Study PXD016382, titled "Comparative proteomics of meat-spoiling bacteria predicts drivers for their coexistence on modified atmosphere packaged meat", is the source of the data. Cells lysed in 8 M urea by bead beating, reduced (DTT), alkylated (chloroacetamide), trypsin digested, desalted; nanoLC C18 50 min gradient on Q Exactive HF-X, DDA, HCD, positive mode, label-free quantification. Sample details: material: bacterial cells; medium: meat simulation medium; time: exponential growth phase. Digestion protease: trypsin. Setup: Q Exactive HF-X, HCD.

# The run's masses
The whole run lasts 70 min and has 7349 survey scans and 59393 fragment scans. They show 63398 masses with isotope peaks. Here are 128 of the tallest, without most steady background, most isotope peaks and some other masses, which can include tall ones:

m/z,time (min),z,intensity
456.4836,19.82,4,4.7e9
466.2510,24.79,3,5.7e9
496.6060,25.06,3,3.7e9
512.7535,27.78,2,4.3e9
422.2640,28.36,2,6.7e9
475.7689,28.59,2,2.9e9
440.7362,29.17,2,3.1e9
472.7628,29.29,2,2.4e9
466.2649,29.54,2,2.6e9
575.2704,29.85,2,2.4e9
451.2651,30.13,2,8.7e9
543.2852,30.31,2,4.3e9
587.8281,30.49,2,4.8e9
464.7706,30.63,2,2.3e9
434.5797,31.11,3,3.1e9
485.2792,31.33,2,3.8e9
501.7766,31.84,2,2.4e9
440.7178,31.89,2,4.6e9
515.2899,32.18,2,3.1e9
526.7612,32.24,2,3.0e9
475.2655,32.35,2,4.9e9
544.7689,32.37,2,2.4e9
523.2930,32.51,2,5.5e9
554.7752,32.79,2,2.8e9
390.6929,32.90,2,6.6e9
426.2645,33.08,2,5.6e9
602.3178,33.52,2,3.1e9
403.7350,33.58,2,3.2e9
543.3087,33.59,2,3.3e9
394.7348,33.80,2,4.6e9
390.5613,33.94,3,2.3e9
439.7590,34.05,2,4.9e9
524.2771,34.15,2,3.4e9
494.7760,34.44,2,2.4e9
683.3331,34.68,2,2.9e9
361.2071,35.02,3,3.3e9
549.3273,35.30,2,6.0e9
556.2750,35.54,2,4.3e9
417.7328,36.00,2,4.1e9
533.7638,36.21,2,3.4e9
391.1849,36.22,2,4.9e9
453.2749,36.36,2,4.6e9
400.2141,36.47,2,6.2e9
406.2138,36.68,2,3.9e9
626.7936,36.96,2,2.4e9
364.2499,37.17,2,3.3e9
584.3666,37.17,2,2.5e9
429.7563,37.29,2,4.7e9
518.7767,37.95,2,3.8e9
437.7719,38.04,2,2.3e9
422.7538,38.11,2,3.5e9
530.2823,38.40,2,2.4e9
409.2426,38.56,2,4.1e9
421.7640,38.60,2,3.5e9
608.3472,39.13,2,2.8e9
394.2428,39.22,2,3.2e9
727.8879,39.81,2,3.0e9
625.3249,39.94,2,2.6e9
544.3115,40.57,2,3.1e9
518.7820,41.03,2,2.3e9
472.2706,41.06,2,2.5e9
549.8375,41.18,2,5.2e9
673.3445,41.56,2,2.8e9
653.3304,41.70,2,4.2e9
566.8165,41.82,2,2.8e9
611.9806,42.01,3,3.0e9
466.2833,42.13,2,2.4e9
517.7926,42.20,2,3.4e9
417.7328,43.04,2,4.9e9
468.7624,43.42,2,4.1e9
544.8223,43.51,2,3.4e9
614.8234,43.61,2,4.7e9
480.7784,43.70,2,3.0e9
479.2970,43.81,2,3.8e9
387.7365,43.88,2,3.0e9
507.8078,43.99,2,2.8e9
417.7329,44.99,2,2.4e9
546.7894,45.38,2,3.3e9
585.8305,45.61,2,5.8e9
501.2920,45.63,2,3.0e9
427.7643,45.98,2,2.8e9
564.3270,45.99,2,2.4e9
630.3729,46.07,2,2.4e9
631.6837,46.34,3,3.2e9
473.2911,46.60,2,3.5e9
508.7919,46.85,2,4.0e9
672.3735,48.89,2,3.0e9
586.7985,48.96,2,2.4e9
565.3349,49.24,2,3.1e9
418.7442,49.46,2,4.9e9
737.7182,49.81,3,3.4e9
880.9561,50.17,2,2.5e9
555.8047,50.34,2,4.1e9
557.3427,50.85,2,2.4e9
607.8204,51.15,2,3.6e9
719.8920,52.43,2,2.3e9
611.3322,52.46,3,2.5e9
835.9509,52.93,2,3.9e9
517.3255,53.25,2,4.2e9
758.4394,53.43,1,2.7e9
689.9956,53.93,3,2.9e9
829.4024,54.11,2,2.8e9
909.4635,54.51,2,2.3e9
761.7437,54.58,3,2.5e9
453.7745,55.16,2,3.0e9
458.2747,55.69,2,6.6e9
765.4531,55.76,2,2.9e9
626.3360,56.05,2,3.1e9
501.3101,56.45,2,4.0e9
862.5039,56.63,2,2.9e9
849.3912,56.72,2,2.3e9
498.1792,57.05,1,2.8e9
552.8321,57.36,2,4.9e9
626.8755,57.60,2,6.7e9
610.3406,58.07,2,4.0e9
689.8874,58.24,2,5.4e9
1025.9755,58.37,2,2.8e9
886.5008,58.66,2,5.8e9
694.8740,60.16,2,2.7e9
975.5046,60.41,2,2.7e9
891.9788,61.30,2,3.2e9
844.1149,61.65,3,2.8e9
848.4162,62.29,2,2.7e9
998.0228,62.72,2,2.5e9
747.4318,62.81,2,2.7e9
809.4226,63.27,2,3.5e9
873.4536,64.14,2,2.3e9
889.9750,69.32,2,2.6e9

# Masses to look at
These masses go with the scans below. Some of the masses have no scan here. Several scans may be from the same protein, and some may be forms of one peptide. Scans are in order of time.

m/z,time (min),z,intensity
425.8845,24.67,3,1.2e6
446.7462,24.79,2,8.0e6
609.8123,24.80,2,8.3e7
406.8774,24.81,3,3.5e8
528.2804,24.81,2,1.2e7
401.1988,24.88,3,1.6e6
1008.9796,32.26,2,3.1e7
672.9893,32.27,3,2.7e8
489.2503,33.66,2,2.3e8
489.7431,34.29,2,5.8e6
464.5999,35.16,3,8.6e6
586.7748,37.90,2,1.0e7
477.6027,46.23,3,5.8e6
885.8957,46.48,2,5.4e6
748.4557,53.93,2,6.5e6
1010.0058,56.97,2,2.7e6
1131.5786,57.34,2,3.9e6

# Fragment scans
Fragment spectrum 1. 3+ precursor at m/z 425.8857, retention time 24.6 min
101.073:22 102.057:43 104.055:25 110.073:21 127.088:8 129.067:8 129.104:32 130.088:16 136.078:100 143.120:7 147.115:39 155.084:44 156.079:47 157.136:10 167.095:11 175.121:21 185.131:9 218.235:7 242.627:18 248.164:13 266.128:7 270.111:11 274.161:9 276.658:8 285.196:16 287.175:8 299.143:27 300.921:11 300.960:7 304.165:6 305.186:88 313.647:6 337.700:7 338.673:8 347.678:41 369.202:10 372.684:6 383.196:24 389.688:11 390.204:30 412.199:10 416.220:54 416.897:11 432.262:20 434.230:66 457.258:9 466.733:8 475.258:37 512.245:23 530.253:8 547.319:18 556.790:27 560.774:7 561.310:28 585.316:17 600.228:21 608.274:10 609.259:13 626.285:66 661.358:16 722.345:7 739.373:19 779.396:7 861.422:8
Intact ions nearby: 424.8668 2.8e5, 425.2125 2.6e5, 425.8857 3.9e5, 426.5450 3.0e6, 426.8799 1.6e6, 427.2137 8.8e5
Putative peptide: YYVAH(cam)QANPR, probability 75% / anything else, probability 25%
Peak assignments:
m/z 101.073: Imm-Q
m/z 110.073: Imm-H
m/z 136.078: Imm-Y
m/z 175.121: y1
m/z 299.143: a2
m/z 390.204: y6^2+
m/z 457.258: y4
m/z 475.258: y8^2+
m/z 556.790: y9^2+
m/z 585.316: y5
m/z 779.396: y6

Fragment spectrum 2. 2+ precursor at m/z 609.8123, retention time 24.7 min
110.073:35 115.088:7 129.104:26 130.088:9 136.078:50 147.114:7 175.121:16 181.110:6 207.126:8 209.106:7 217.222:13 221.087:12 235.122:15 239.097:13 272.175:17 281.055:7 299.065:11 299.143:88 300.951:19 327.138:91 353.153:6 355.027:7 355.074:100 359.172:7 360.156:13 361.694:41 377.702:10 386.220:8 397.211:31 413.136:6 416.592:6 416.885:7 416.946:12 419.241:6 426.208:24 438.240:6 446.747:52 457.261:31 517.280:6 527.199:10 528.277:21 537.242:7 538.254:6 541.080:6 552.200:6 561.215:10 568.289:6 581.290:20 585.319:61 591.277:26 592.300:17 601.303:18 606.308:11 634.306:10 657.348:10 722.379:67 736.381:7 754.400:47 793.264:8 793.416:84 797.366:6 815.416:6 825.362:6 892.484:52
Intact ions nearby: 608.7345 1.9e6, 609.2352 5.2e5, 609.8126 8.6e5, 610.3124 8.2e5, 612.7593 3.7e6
Putative peptide: YYVAHQANPR, probability 99%
Peak assignments:
m/z 110.073: Imm-H
m/z 136.078: Imm-Y
m/z 175.121: y1
m/z 181.110: internal-AH-28
m/z 209.106: internal-AH
m/z 272.175: y2
m/z 299.143: a2
m/z 327.138: b2
m/z 361.694: y6^2+
m/z 386.220: y3
m/z 397.211: y7^2+
m/z 426.208: b3
m/z 446.747: y8^2+
m/z 457.261: y4
m/z 528.277: y9^2+
m/z 568.289: y5-17
m/z 585.319: y5
m/z 601.303: prec-17^2+
m/z 606.308: a5
m/z 634.306: b5
m/z 722.379: y6
m/z 793.416: y7
m/z 892.484: y8

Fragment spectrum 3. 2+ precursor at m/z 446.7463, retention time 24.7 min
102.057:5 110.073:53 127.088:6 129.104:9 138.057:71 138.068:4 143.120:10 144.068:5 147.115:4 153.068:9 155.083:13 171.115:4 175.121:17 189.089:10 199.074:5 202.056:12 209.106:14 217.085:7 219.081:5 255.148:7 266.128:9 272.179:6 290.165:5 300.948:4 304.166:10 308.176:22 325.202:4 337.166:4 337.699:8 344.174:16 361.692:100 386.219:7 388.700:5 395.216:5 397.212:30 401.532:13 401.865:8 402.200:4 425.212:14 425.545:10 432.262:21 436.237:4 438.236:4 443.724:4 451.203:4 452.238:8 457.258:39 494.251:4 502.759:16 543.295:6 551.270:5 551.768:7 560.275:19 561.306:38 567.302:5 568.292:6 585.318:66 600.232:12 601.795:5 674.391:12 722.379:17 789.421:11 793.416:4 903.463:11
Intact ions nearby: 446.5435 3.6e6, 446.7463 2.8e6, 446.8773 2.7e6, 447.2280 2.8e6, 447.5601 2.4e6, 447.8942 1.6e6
Compared with scan 2, the neutral mass is about 326.13 Da lighter. The two peak together, so the shorter may have broken off the longer in the ion source. The peaks in common include that scan's y2, y3, y4, y5, y6, y6^2+, y7 and y7^2+. Shifted by that mass: that scan's b5 to 308.176 (b3 here).
Putative peptide: VAHQANPR, probability 99%
Peak assignments:
m/z 110.073: Imm-H
m/z 143.120: a2
m/z 171.115: b2
m/z 175.121: y1
m/z 209.106: internal-AH
m/z 255.148: y2-17
m/z 266.128: internal-HQ
m/z 272.179: y2
m/z 290.165: b3-18
m/z 308.176: b3
m/z 337.166: internal-AHQ
m/z 361.692: y6^2+
m/z 386.219: y3
m/z 388.700: y7-17^2+
m/z 397.212: y7^2+
m/z 436.237: b4
m/z 438.236: prec-17^2+
m/z 457.258: y4
m/z 568.292: y5-17
m/z 585.318: y5
m/z 722.379: y6
m/z 793.416: y7

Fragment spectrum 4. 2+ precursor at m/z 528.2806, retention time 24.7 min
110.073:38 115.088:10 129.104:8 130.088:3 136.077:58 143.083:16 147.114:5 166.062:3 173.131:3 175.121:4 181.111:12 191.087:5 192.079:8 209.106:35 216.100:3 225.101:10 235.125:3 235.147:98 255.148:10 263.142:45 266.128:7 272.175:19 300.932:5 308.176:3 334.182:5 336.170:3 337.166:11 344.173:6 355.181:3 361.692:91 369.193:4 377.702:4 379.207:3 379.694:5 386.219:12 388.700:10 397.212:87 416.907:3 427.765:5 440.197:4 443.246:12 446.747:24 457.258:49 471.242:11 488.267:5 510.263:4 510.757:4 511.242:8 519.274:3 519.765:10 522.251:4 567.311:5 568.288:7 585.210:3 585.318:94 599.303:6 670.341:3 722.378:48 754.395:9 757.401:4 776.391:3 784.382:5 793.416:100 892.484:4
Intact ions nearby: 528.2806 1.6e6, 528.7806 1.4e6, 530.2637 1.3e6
Against scan 2, this peptide measures about 163.06 Da lighter. The two peak together, so the shorter may have broken off the longer in the ion source. The peaks in common include that scan's y4, y5, y6, y6^2+, y7, y7^2+, y8 and y8^2+. Shifted by that mass: scan 2's b3 to 263.142 (b2 here), b5 to 471.242 (b4 here).
Putative peptide: YVAHQANPR, probability 99%
Peak assignments:
m/z 110.073: Imm-H
m/z 136.077: Imm-Y
m/z 175.121: y1
m/z 181.111: internal-AH-28
m/z 209.106: internal-AH
m/z 235.147: a2
m/z 255.148: y2-17
m/z 263.142: b2
m/z 266.128: internal-HQ
m/z 272.175: y2
m/z 308.176: internal-VAH
m/z 334.182: b3
m/z 337.166: internal-AHQ
m/z 361.692: y6^2+
m/z 369.193: y3-17
m/z 386.219: y3
m/z 388.700: y7-17^2+
m/z 397.212: y7^2+
m/z 443.246: a4
m/z 446.747: y8^2+
m/z 457.258: y4
m/z 471.242: b4
m/z 519.274: prec-18^2+
m/z 519.765: prec-17^2+
m/z 568.288: y5-17
m/z 585.318: y5
m/z 599.303: b5
m/z 670.341: b6
m/z 722.378: y6
m/z 776.391: y7-17
m/z 784.382: b7
m/z 793.416: y7
m/z 892.484: y8

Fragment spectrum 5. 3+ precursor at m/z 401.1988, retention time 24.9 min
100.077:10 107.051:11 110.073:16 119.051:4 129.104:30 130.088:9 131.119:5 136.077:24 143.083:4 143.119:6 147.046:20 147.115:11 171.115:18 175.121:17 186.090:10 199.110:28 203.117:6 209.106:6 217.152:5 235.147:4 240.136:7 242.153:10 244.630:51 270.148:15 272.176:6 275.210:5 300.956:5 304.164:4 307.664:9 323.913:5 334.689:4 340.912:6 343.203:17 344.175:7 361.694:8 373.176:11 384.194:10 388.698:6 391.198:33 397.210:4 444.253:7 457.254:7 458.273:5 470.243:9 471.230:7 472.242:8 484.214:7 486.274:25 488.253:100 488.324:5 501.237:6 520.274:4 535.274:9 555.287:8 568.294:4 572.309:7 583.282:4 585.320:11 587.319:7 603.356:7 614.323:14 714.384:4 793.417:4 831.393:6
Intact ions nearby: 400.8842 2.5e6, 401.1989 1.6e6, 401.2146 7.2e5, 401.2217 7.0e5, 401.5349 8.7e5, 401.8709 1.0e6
Putative peptide: no peptide assigned

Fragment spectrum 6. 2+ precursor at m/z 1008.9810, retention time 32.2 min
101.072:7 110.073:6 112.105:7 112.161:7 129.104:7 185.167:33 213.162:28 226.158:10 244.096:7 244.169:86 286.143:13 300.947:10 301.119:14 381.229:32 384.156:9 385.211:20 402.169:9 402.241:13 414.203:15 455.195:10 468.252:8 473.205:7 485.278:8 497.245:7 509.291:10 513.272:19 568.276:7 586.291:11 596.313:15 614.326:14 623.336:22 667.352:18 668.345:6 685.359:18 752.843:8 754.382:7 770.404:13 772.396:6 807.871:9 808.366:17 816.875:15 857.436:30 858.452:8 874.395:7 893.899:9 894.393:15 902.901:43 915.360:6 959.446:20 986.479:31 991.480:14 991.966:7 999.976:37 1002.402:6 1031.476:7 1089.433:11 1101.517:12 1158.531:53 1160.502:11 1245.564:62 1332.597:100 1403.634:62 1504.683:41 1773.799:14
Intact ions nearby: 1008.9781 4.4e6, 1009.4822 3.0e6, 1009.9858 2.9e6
Putative peptide: VLGDQTASSGDESFNQHPK, probability 99%
Peak assignments:
m/z 101.072: Imm-Q
m/z 110.073: Imm-H
m/z 129.104: y1-18
m/z 185.167: a2
m/z 213.162: b2
m/z 226.158: y2-18
m/z 244.096: internal-DQ
m/z 244.169: y2
m/z 286.143: internal-LGD
m/z 301.119: internal-GDQ
m/z 381.229: y3
m/z 385.211: b4
m/z 402.169: internal-GDQT
m/z 414.203: internal-LGDQ
m/z 485.278: a5
m/z 509.291: y4
m/z 513.272: b5
m/z 596.313: b6-18
m/z 614.326: b6
m/z 623.336: y5
m/z 667.352: b7-18
m/z 685.359: b7
m/z 752.843: y14^2+
m/z 754.382: b8-18
m/z 770.404: y6
m/z 772.396: b8
m/z 807.871: y15-18^2+
m/z 808.366: y15-17^2+
m/z 816.875: y15^2+
m/z 857.436: y7
m/z 874.395: y16^2+
m/z 893.899: y17-18^2+
m/z 894.393: y17-17^2+
m/z 902.901: y17^2+
m/z 959.446: y18^2+
m/z 986.479: y8
m/z 999.976: prec-18^2+
m/z 1031.476: b11
m/z 1101.517: y9
m/z 1158.531: y10
m/z 1245.564: y11
m/z 1332.597: y12
m/z 1403.634: y13
m/z 1504.683: y14
m/z 1773.799: b17

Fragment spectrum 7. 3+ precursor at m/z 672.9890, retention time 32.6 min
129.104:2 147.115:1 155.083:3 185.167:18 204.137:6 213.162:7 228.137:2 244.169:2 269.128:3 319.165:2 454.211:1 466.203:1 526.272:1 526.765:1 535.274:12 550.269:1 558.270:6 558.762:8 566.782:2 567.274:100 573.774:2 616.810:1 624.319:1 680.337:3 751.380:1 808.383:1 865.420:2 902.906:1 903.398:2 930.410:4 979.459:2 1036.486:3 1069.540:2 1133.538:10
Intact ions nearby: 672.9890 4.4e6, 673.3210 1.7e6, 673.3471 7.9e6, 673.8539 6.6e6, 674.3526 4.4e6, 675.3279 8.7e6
The same neutral mass as scan 6, at another charge and at about the same time. Recurring here: that scan's b2, y2 and y17^2+.
Putative peptide: VLGDQTASSGDESFNQHPK, probability 60% / anything else, probability 40%
Peak assignments:
m/z 129.104: y1-18
m/z 147.115: y1
m/z 185.167: a2
m/z 213.162: b2
m/z 244.169: y2
m/z 902.906: y17^2+

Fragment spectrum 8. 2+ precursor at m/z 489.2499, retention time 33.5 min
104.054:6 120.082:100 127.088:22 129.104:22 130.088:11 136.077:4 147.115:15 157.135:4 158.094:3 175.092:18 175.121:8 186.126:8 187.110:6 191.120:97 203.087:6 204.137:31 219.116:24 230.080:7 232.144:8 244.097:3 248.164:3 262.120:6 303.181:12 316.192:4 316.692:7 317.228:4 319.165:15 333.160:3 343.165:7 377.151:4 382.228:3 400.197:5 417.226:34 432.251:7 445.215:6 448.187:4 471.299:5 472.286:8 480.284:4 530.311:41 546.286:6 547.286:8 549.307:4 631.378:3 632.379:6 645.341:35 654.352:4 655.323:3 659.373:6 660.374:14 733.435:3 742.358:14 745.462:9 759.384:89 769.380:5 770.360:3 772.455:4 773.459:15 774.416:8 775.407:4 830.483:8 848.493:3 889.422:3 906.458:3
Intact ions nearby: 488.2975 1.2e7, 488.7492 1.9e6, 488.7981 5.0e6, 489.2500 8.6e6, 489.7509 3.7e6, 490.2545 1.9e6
Putative peptide: AFNDLNAGR, probability 99%
Peak assignments:
m/z 120.082: Imm-F
m/z 158.094: y1-17
m/z 175.121: y1
m/z 191.120: a2
m/z 219.116: b2
m/z 230.080: internal-ND
m/z 232.144: y2
m/z 262.120: internal-FN
m/z 303.181: y3
m/z 333.160: b3
m/z 343.165: internal-NDL
m/z 377.151: internal-FND
m/z 400.197: y4-17
m/z 417.226: y4
m/z 445.215: y8-17^2+
m/z 448.187: b4
m/z 530.311: y5
m/z 645.341: y6
m/z 742.358: y7-17
m/z 759.384: y7
m/z 889.422: y8-17
m/z 906.458: y8

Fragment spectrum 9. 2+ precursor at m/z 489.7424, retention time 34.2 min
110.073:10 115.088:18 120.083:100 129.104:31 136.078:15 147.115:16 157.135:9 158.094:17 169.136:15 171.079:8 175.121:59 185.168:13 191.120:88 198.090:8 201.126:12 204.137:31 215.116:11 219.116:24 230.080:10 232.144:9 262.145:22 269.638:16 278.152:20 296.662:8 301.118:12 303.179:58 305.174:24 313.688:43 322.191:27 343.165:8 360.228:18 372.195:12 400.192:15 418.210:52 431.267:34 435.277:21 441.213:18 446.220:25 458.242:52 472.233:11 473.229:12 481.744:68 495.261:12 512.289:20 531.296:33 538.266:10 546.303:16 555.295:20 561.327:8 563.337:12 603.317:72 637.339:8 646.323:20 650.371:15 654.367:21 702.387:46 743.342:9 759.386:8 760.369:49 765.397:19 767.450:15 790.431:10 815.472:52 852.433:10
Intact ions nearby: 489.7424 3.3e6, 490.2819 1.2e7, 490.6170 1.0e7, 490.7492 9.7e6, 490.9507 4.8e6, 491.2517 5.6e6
Compared with scan 8, this peptide measures about 0.98 Da heavier. The peaks in common include that scan's b2, y1, y2 and y3. Moved by the same mass: scan 8's y4 to 418.210, y5 to 531.296, y6 to 646.323, y7 to 760.369.
Putative peptide: AFNDLN(deam)AGR, probability 99%
Peak assignments:
m/z 120.083: Imm-F
m/z 158.094: y1-17
m/z 175.121: y1
m/z 191.120: a2
m/z 215.116: y2-17
m/z 219.116: b2
m/z 232.144: y2
m/z 303.179: y3
m/z 343.165: internal-NDL
m/z 418.210: y4
m/z 531.296: y5
m/z 646.323: y6
m/z 743.342: y7-17
m/z 760.369: y7

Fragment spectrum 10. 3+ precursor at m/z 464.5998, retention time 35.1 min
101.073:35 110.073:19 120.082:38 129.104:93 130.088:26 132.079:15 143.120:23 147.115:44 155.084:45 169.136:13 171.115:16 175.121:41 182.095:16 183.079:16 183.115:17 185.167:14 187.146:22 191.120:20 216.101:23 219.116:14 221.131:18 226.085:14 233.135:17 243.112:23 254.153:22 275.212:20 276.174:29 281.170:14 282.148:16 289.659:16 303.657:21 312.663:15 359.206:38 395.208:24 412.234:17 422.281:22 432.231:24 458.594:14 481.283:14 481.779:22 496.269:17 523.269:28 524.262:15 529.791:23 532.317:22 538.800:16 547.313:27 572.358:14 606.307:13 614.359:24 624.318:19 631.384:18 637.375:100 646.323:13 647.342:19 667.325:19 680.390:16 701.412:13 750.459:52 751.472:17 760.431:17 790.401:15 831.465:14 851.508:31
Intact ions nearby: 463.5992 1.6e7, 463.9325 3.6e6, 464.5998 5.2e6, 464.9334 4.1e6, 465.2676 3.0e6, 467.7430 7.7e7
Putative peptide: QAVNQTLSQFKK, probability 99%
Peak assignments:
m/z 101.073: a1
m/z 120.082: Imm-F
m/z 129.104: y1-18
m/z 130.088: y1-17
m/z 147.115: y1
m/z 182.095: b2-18
m/z 183.079: b2-17
m/z 275.212: y2
m/z 282.148: b3-17
m/z 395.208: b4-18
m/z 422.281: y3
m/z 458.594: prec-18^3+
m/z 481.283: y8-18^2+
m/z 481.779: y8-17^2+
m/z 523.269: b5-18
m/z 538.800: y9-17^2+
m/z 547.313: y9^2+
m/z 624.318: b6-18
m/z 637.375: y5
m/z 750.459: y6
m/z 851.508: y7

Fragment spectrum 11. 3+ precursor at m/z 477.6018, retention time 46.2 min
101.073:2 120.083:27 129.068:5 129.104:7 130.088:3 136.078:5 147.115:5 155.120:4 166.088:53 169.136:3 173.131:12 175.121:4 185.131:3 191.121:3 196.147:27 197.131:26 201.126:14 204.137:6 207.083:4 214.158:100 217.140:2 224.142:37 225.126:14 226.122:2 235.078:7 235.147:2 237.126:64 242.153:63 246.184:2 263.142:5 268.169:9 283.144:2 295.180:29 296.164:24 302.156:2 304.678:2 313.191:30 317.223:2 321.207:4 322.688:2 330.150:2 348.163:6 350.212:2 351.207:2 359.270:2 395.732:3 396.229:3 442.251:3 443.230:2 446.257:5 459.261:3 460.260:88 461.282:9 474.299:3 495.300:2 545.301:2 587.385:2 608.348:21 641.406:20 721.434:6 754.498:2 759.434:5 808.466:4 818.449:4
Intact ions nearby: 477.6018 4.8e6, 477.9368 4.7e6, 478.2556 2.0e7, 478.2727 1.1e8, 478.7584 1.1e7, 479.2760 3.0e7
Putative peptide: VDKESLGDLDLVK, probability 90%
Peak assignments:
m/z 129.104: y1-18
m/z 130.088: y1-17
m/z 147.115: y1
m/z 246.184: y2
m/z 359.270: y3
m/z 474.299: y4
m/z 587.385: y5
m/z 759.434: y7
Further peaks fit a co-eluting peptide: M(ox)SIFGSIGK [z=2] - y2 204.137, b2 235.078, y3 317.223, b3 348.163, y6 608.348, y7 721.434, y8 808.466

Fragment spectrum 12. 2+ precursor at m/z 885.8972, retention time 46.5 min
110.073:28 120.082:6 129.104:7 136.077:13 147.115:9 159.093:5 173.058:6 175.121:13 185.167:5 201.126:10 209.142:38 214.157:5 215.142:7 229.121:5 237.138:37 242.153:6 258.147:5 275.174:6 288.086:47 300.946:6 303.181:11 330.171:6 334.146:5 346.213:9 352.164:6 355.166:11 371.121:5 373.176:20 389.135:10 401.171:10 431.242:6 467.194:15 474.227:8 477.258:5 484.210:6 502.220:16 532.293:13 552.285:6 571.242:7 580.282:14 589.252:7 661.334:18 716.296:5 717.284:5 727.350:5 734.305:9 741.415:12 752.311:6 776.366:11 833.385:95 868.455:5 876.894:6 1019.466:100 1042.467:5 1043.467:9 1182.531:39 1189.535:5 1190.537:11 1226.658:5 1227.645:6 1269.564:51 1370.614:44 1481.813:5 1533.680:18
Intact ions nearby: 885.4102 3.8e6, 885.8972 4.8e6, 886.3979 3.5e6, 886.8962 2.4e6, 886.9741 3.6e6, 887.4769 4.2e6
Putative peptide: GDDITSYWGDETQGAR, probability 99%
Peak assignments:
m/z 136.077: Imm-Y
m/z 159.093: Imm-W
m/z 173.058: b2
m/z 175.121: y1
m/z 201.126: internal-DI-28
m/z 215.142: internal-IT
m/z 229.121: internal-DI
m/z 288.086: b3
m/z 303.181: y3
m/z 330.171: internal-DIT
m/z 373.176: a4
m/z 401.171: b4
m/z 431.242: y4
m/z 474.227: a5
m/z 484.210: b5-18
m/z 502.220: b5
m/z 532.293: y5
m/z 571.242: b6-18
m/z 589.252: b6
m/z 661.334: y6
m/z 734.305: b7-18
m/z 776.366: y7
m/z 833.385: y8
m/z 876.894: prec-18^2+
m/z 1019.466: y9
m/z 1182.531: y10
m/z 1269.564: y11
m/z 1370.614: y12

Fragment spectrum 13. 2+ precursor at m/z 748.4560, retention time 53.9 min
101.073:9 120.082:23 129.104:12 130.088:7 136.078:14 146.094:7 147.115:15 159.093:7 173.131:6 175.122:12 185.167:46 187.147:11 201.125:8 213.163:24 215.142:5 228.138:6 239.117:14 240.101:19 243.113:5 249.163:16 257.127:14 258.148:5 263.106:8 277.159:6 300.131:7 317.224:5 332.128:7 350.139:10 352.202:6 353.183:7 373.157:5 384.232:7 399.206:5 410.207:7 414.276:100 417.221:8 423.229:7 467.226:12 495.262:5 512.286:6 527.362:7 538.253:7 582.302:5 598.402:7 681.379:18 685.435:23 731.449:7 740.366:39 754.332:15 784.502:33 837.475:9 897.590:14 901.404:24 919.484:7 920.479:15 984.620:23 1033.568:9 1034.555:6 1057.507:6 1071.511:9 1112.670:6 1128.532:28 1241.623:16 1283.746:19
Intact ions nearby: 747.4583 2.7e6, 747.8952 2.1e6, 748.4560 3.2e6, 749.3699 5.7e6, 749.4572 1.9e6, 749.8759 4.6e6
Putative peptide: IVGNQSIVSAIPGLK, probability 99%
Peak assignments:
m/z 101.073: Imm-Q
m/z 129.104: y1-18
m/z 130.088: y1-17
m/z 147.115: y1
m/z 173.131: internal-SI-28
m/z 185.167: a2
m/z 201.125: internal-SI
m/z 213.163: b2
m/z 243.113: internal-NQ
m/z 258.148: internal-VSA
m/z 317.224: y3
m/z 384.232: b4
m/z 399.206: internal-VGNQ
m/z 414.276: y4
m/z 495.262: b5-17
m/z 512.286: b5
m/z 527.362: y5
m/z 582.302: b6-17
m/z 598.402: y6
m/z 685.435: y7
m/z 784.502: y8
m/z 897.590: y9
m/z 984.620: y10
m/z 1112.670: y11
m/z 1283.746: y13
Further peaks fit a co-eluting peptide: QQLGGLFTDDFEK [z=2] - b2 257.127, y3 423.229, y6 754.332, y7 901.404, y9 1071.511, y10 1128.532, y11 1241.623

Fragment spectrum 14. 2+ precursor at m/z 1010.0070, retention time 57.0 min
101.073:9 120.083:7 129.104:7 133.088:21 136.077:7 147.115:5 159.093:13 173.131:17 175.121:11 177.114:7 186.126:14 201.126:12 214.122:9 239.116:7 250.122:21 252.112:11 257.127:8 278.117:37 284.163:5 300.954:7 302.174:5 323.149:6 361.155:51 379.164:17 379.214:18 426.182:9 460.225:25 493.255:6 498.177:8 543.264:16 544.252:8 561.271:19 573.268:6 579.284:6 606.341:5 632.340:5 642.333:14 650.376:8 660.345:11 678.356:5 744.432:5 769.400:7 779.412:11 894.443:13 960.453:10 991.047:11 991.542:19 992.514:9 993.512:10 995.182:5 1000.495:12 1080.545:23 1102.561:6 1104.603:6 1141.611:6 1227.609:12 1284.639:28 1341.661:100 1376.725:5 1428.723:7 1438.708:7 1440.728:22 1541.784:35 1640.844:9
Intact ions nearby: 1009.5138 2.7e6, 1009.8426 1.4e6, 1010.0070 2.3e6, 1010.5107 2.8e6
Putative peptide: NYTVTVGGFSVDETAVGFR, probability 99%
Peak assignments:
m/z 120.083: Imm-F
m/z 136.077: Imm-Y
m/z 173.131: internal-TV-28
m/z 175.121: y1
m/z 201.126: internal-TV
m/z 214.122: internal-VGG
m/z 250.122: a2
m/z 278.117: b2
m/z 284.163: internal-TVT-18
m/z 302.174: internal-TVT
m/z 361.155: b3-18
m/z 379.164: b3
m/z 379.214: y3
m/z 460.225: b4-18
m/z 561.271: b5-18
m/z 579.284: b5
m/z 650.376: y6
m/z 660.345: b6-18
m/z 678.356: b6
m/z 779.412: y7
m/z 894.443: y8
m/z 993.512: y9
m/z 1080.545: y10
m/z 1227.609: y11
m/z 1284.639: y12
m/z 1341.661: y13
m/z 1440.728: y14
m/z 1541.784: y15
m/z 1640.844: y16

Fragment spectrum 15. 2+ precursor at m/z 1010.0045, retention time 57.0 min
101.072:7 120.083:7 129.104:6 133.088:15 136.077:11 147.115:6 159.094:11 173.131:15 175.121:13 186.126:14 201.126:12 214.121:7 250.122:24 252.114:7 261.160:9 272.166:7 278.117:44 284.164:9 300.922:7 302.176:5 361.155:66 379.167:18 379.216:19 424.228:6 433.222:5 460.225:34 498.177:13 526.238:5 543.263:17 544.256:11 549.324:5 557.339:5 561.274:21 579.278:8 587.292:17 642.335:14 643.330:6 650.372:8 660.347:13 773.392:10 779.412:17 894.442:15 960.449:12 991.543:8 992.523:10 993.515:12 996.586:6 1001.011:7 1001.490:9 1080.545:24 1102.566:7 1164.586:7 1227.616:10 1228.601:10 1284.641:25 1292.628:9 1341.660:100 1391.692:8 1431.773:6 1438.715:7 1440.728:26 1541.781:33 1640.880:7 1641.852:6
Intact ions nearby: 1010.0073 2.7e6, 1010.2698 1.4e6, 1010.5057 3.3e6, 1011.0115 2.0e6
The same precursor as scan 14 and at about the same time. Recurring here: scan 14's y8, y9, y10, y11, y12, y13, y14 and y15.
Putative peptide: NYTVTVGGFSVDETAVGFR, probability 99%
Peak assignments:
m/z 120.083: Imm-F
m/z 136.077: Imm-Y
m/z 173.131: internal-TV-28
m/z 175.121: y1
m/z 201.126: internal-TV
m/z 214.121: internal-VGG
m/z 250.122: a2
m/z 272.166: internal-TAV
m/z 278.117: b2
m/z 284.164: internal-TVT-18
m/z 302.176: internal-TVT
m/z 361.155: b3-18
m/z 379.167: b3
m/z 379.216: y3
m/z 460.225: b4-18
m/z 549.324: y5
m/z 561.274: b5-18
m/z 579.278: b5
m/z 650.372: y6
m/z 660.347: b6-18
m/z 779.412: y7
m/z 894.442: y8
m/z 993.515: y9
m/z 1001.011: prec-18^2+
m/z 1001.490: prec-17^2+
m/z 1080.545: y10
m/z 1227.616: y11
m/z 1284.641: y12
m/z 1341.660: y13
m/z 1440.728: y14
m/z 1541.781: y15

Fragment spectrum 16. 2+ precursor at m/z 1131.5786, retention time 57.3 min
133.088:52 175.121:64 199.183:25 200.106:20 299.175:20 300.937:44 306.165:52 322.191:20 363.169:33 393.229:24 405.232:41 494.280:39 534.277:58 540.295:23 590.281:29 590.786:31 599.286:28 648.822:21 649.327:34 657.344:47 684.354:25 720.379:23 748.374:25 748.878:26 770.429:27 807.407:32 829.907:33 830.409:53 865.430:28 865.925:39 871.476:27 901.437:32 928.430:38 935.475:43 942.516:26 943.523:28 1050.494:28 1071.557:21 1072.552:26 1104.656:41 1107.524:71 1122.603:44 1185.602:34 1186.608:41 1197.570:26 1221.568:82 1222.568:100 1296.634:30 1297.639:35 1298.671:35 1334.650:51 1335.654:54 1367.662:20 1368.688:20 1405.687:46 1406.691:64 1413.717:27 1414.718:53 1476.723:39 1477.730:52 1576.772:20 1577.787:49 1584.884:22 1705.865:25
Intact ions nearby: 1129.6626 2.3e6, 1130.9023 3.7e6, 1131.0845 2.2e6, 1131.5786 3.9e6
Putative peptide: LLSN(deam)QQYDLNEATLYTAFR selected as M+1, probability 40% / LLSNQQYDLNEATLYTAFR selected as M+2, probability 30% / LLSNQ(deam)QYDLNEATLYTAFR selected as M+1, probability 10% / LLSNQQ(deam)YDLNEATLYTAFR selected as M+1, probability 5%
A deamidated peptide is hard to tell from a heavier isotope of the unmodified one.
Peak assignments (first sequence):
m/z 175.121: y1
m/z 199.183: a2
m/z 322.191: y2
m/z 393.229: y3
m/z 494.280: y4
m/z 657.344: y5
m/z 770.429: y6
m/z 830.409: b7-18
m/z 871.476: y7
m/z 942.516: y8
m/z 943.523: y8 M+1
m/z 1071.557: y9
m/z 1072.552: y9 M+1
m/z 1185.602: y10
m/z 1186.608: y10 M+1
m/z 1413.717: y12
m/z 1414.718: y12 M+1
m/z 1576.772: y13
m/z 1577.787: y13 M+1

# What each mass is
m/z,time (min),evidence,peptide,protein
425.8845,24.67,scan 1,YYVAH(cam)QANPR (uncertain),"Amino acid ABC transporter substrate-binding protein (A0A9Q3SYQ5), if the peptide is right"
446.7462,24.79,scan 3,VAHQANPR,Amino acid ABC transporter substrate-binding protein (A0A9Q3SYQ5)
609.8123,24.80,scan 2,YYVAHQANPR,Amino acid ABC transporter substrate-binding protein (A0A9Q3SYQ5)
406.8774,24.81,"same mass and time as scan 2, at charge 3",YYVAHQANPR,Amino acid ABC transporter substrate-binding protein (A0A9Q3SYQ5)
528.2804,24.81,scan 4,YVAHQANPR,Amino acid ABC transporter substrate-binding protein (A0A9Q3SYQ5)
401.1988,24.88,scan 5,unknown,-
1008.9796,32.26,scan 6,VLGDQTASSGDESFNQHPK,Amino acid ABC transporter substrate-binding protein (A0A9Q3SYQ5)
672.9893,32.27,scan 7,VLGDQTASSGDESFNQHPK (uncertain),"Amino acid ABC transporter substrate-binding protein (A0A9Q3SYQ5), if the peptide is right"
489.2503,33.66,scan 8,AFNDLNAGR,Amino acid ABC transporter substrate-binding protein (A0A9Q3SYQ5)
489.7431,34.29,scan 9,AFNDLN(deam)AGR,Amino acid ABC transporter substrate-binding protein (A0A9Q3SYQ5)
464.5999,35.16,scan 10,QAVNQTLSQFKK,Amino acid ABC transporter substrate-binding protein (A0A9Q3SYQ5)
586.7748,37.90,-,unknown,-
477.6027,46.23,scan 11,VDKESLGDLDLVK,"PTS system, sucrose-specific IIB component / PTS system, sucrose-specific IIC component (A0A9Q3SXA2)"
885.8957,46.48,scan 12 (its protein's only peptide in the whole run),GDDITSYWGDETQGAR,PadR family transcriptional regulator (A0A9Q3XSP7) (rests on one peptide)
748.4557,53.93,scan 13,IVGNQSIVSAIPGLK,"PTS system, sucrose-specific IIB component / PTS system, sucrose-specific IIC component (A0A9Q3SXA2)"
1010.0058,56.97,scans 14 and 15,NYTVTVGGFSVDETAVGFR,Amino acid ABC transporter substrate-binding protein (A0A9Q3SYQ5)
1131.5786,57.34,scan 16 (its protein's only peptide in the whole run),LLSN(deam)QQYDLNEATLYTAFR selected as M+1 (uncertain),PadR family transcriptional regulator (A0A9Q3XSP7) (rests on one peptide)

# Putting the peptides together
- Scans 2, 3, 4, 6, 8, 9, 10, 14 and 15: 7 peptides of Amino acid ABC transporter substrate-binding protein (KIJ12_09065, A0A9Q3SYQ5). These scans cover residues 164-182, 202-210, 223-251 and 259-270 of its 284 residues. Scans 1 and 7 may belong here too.
- Scans 11 and 13: 2 peptides of PTS system, sucrose-specific IIB component / PTS system, sucrose-specific IIC component (C122C_1137, A0A9Q3SXA2). These scans cover residues 45-57 and 146-160 of its 485 residues.
- Scans 12 and 16: 2 peptides of PadR family transcriptional regulator (C122C_0668, A0A9Q3XSP7). These scans cover residues 36-54 and 59-74 of its 116 residues.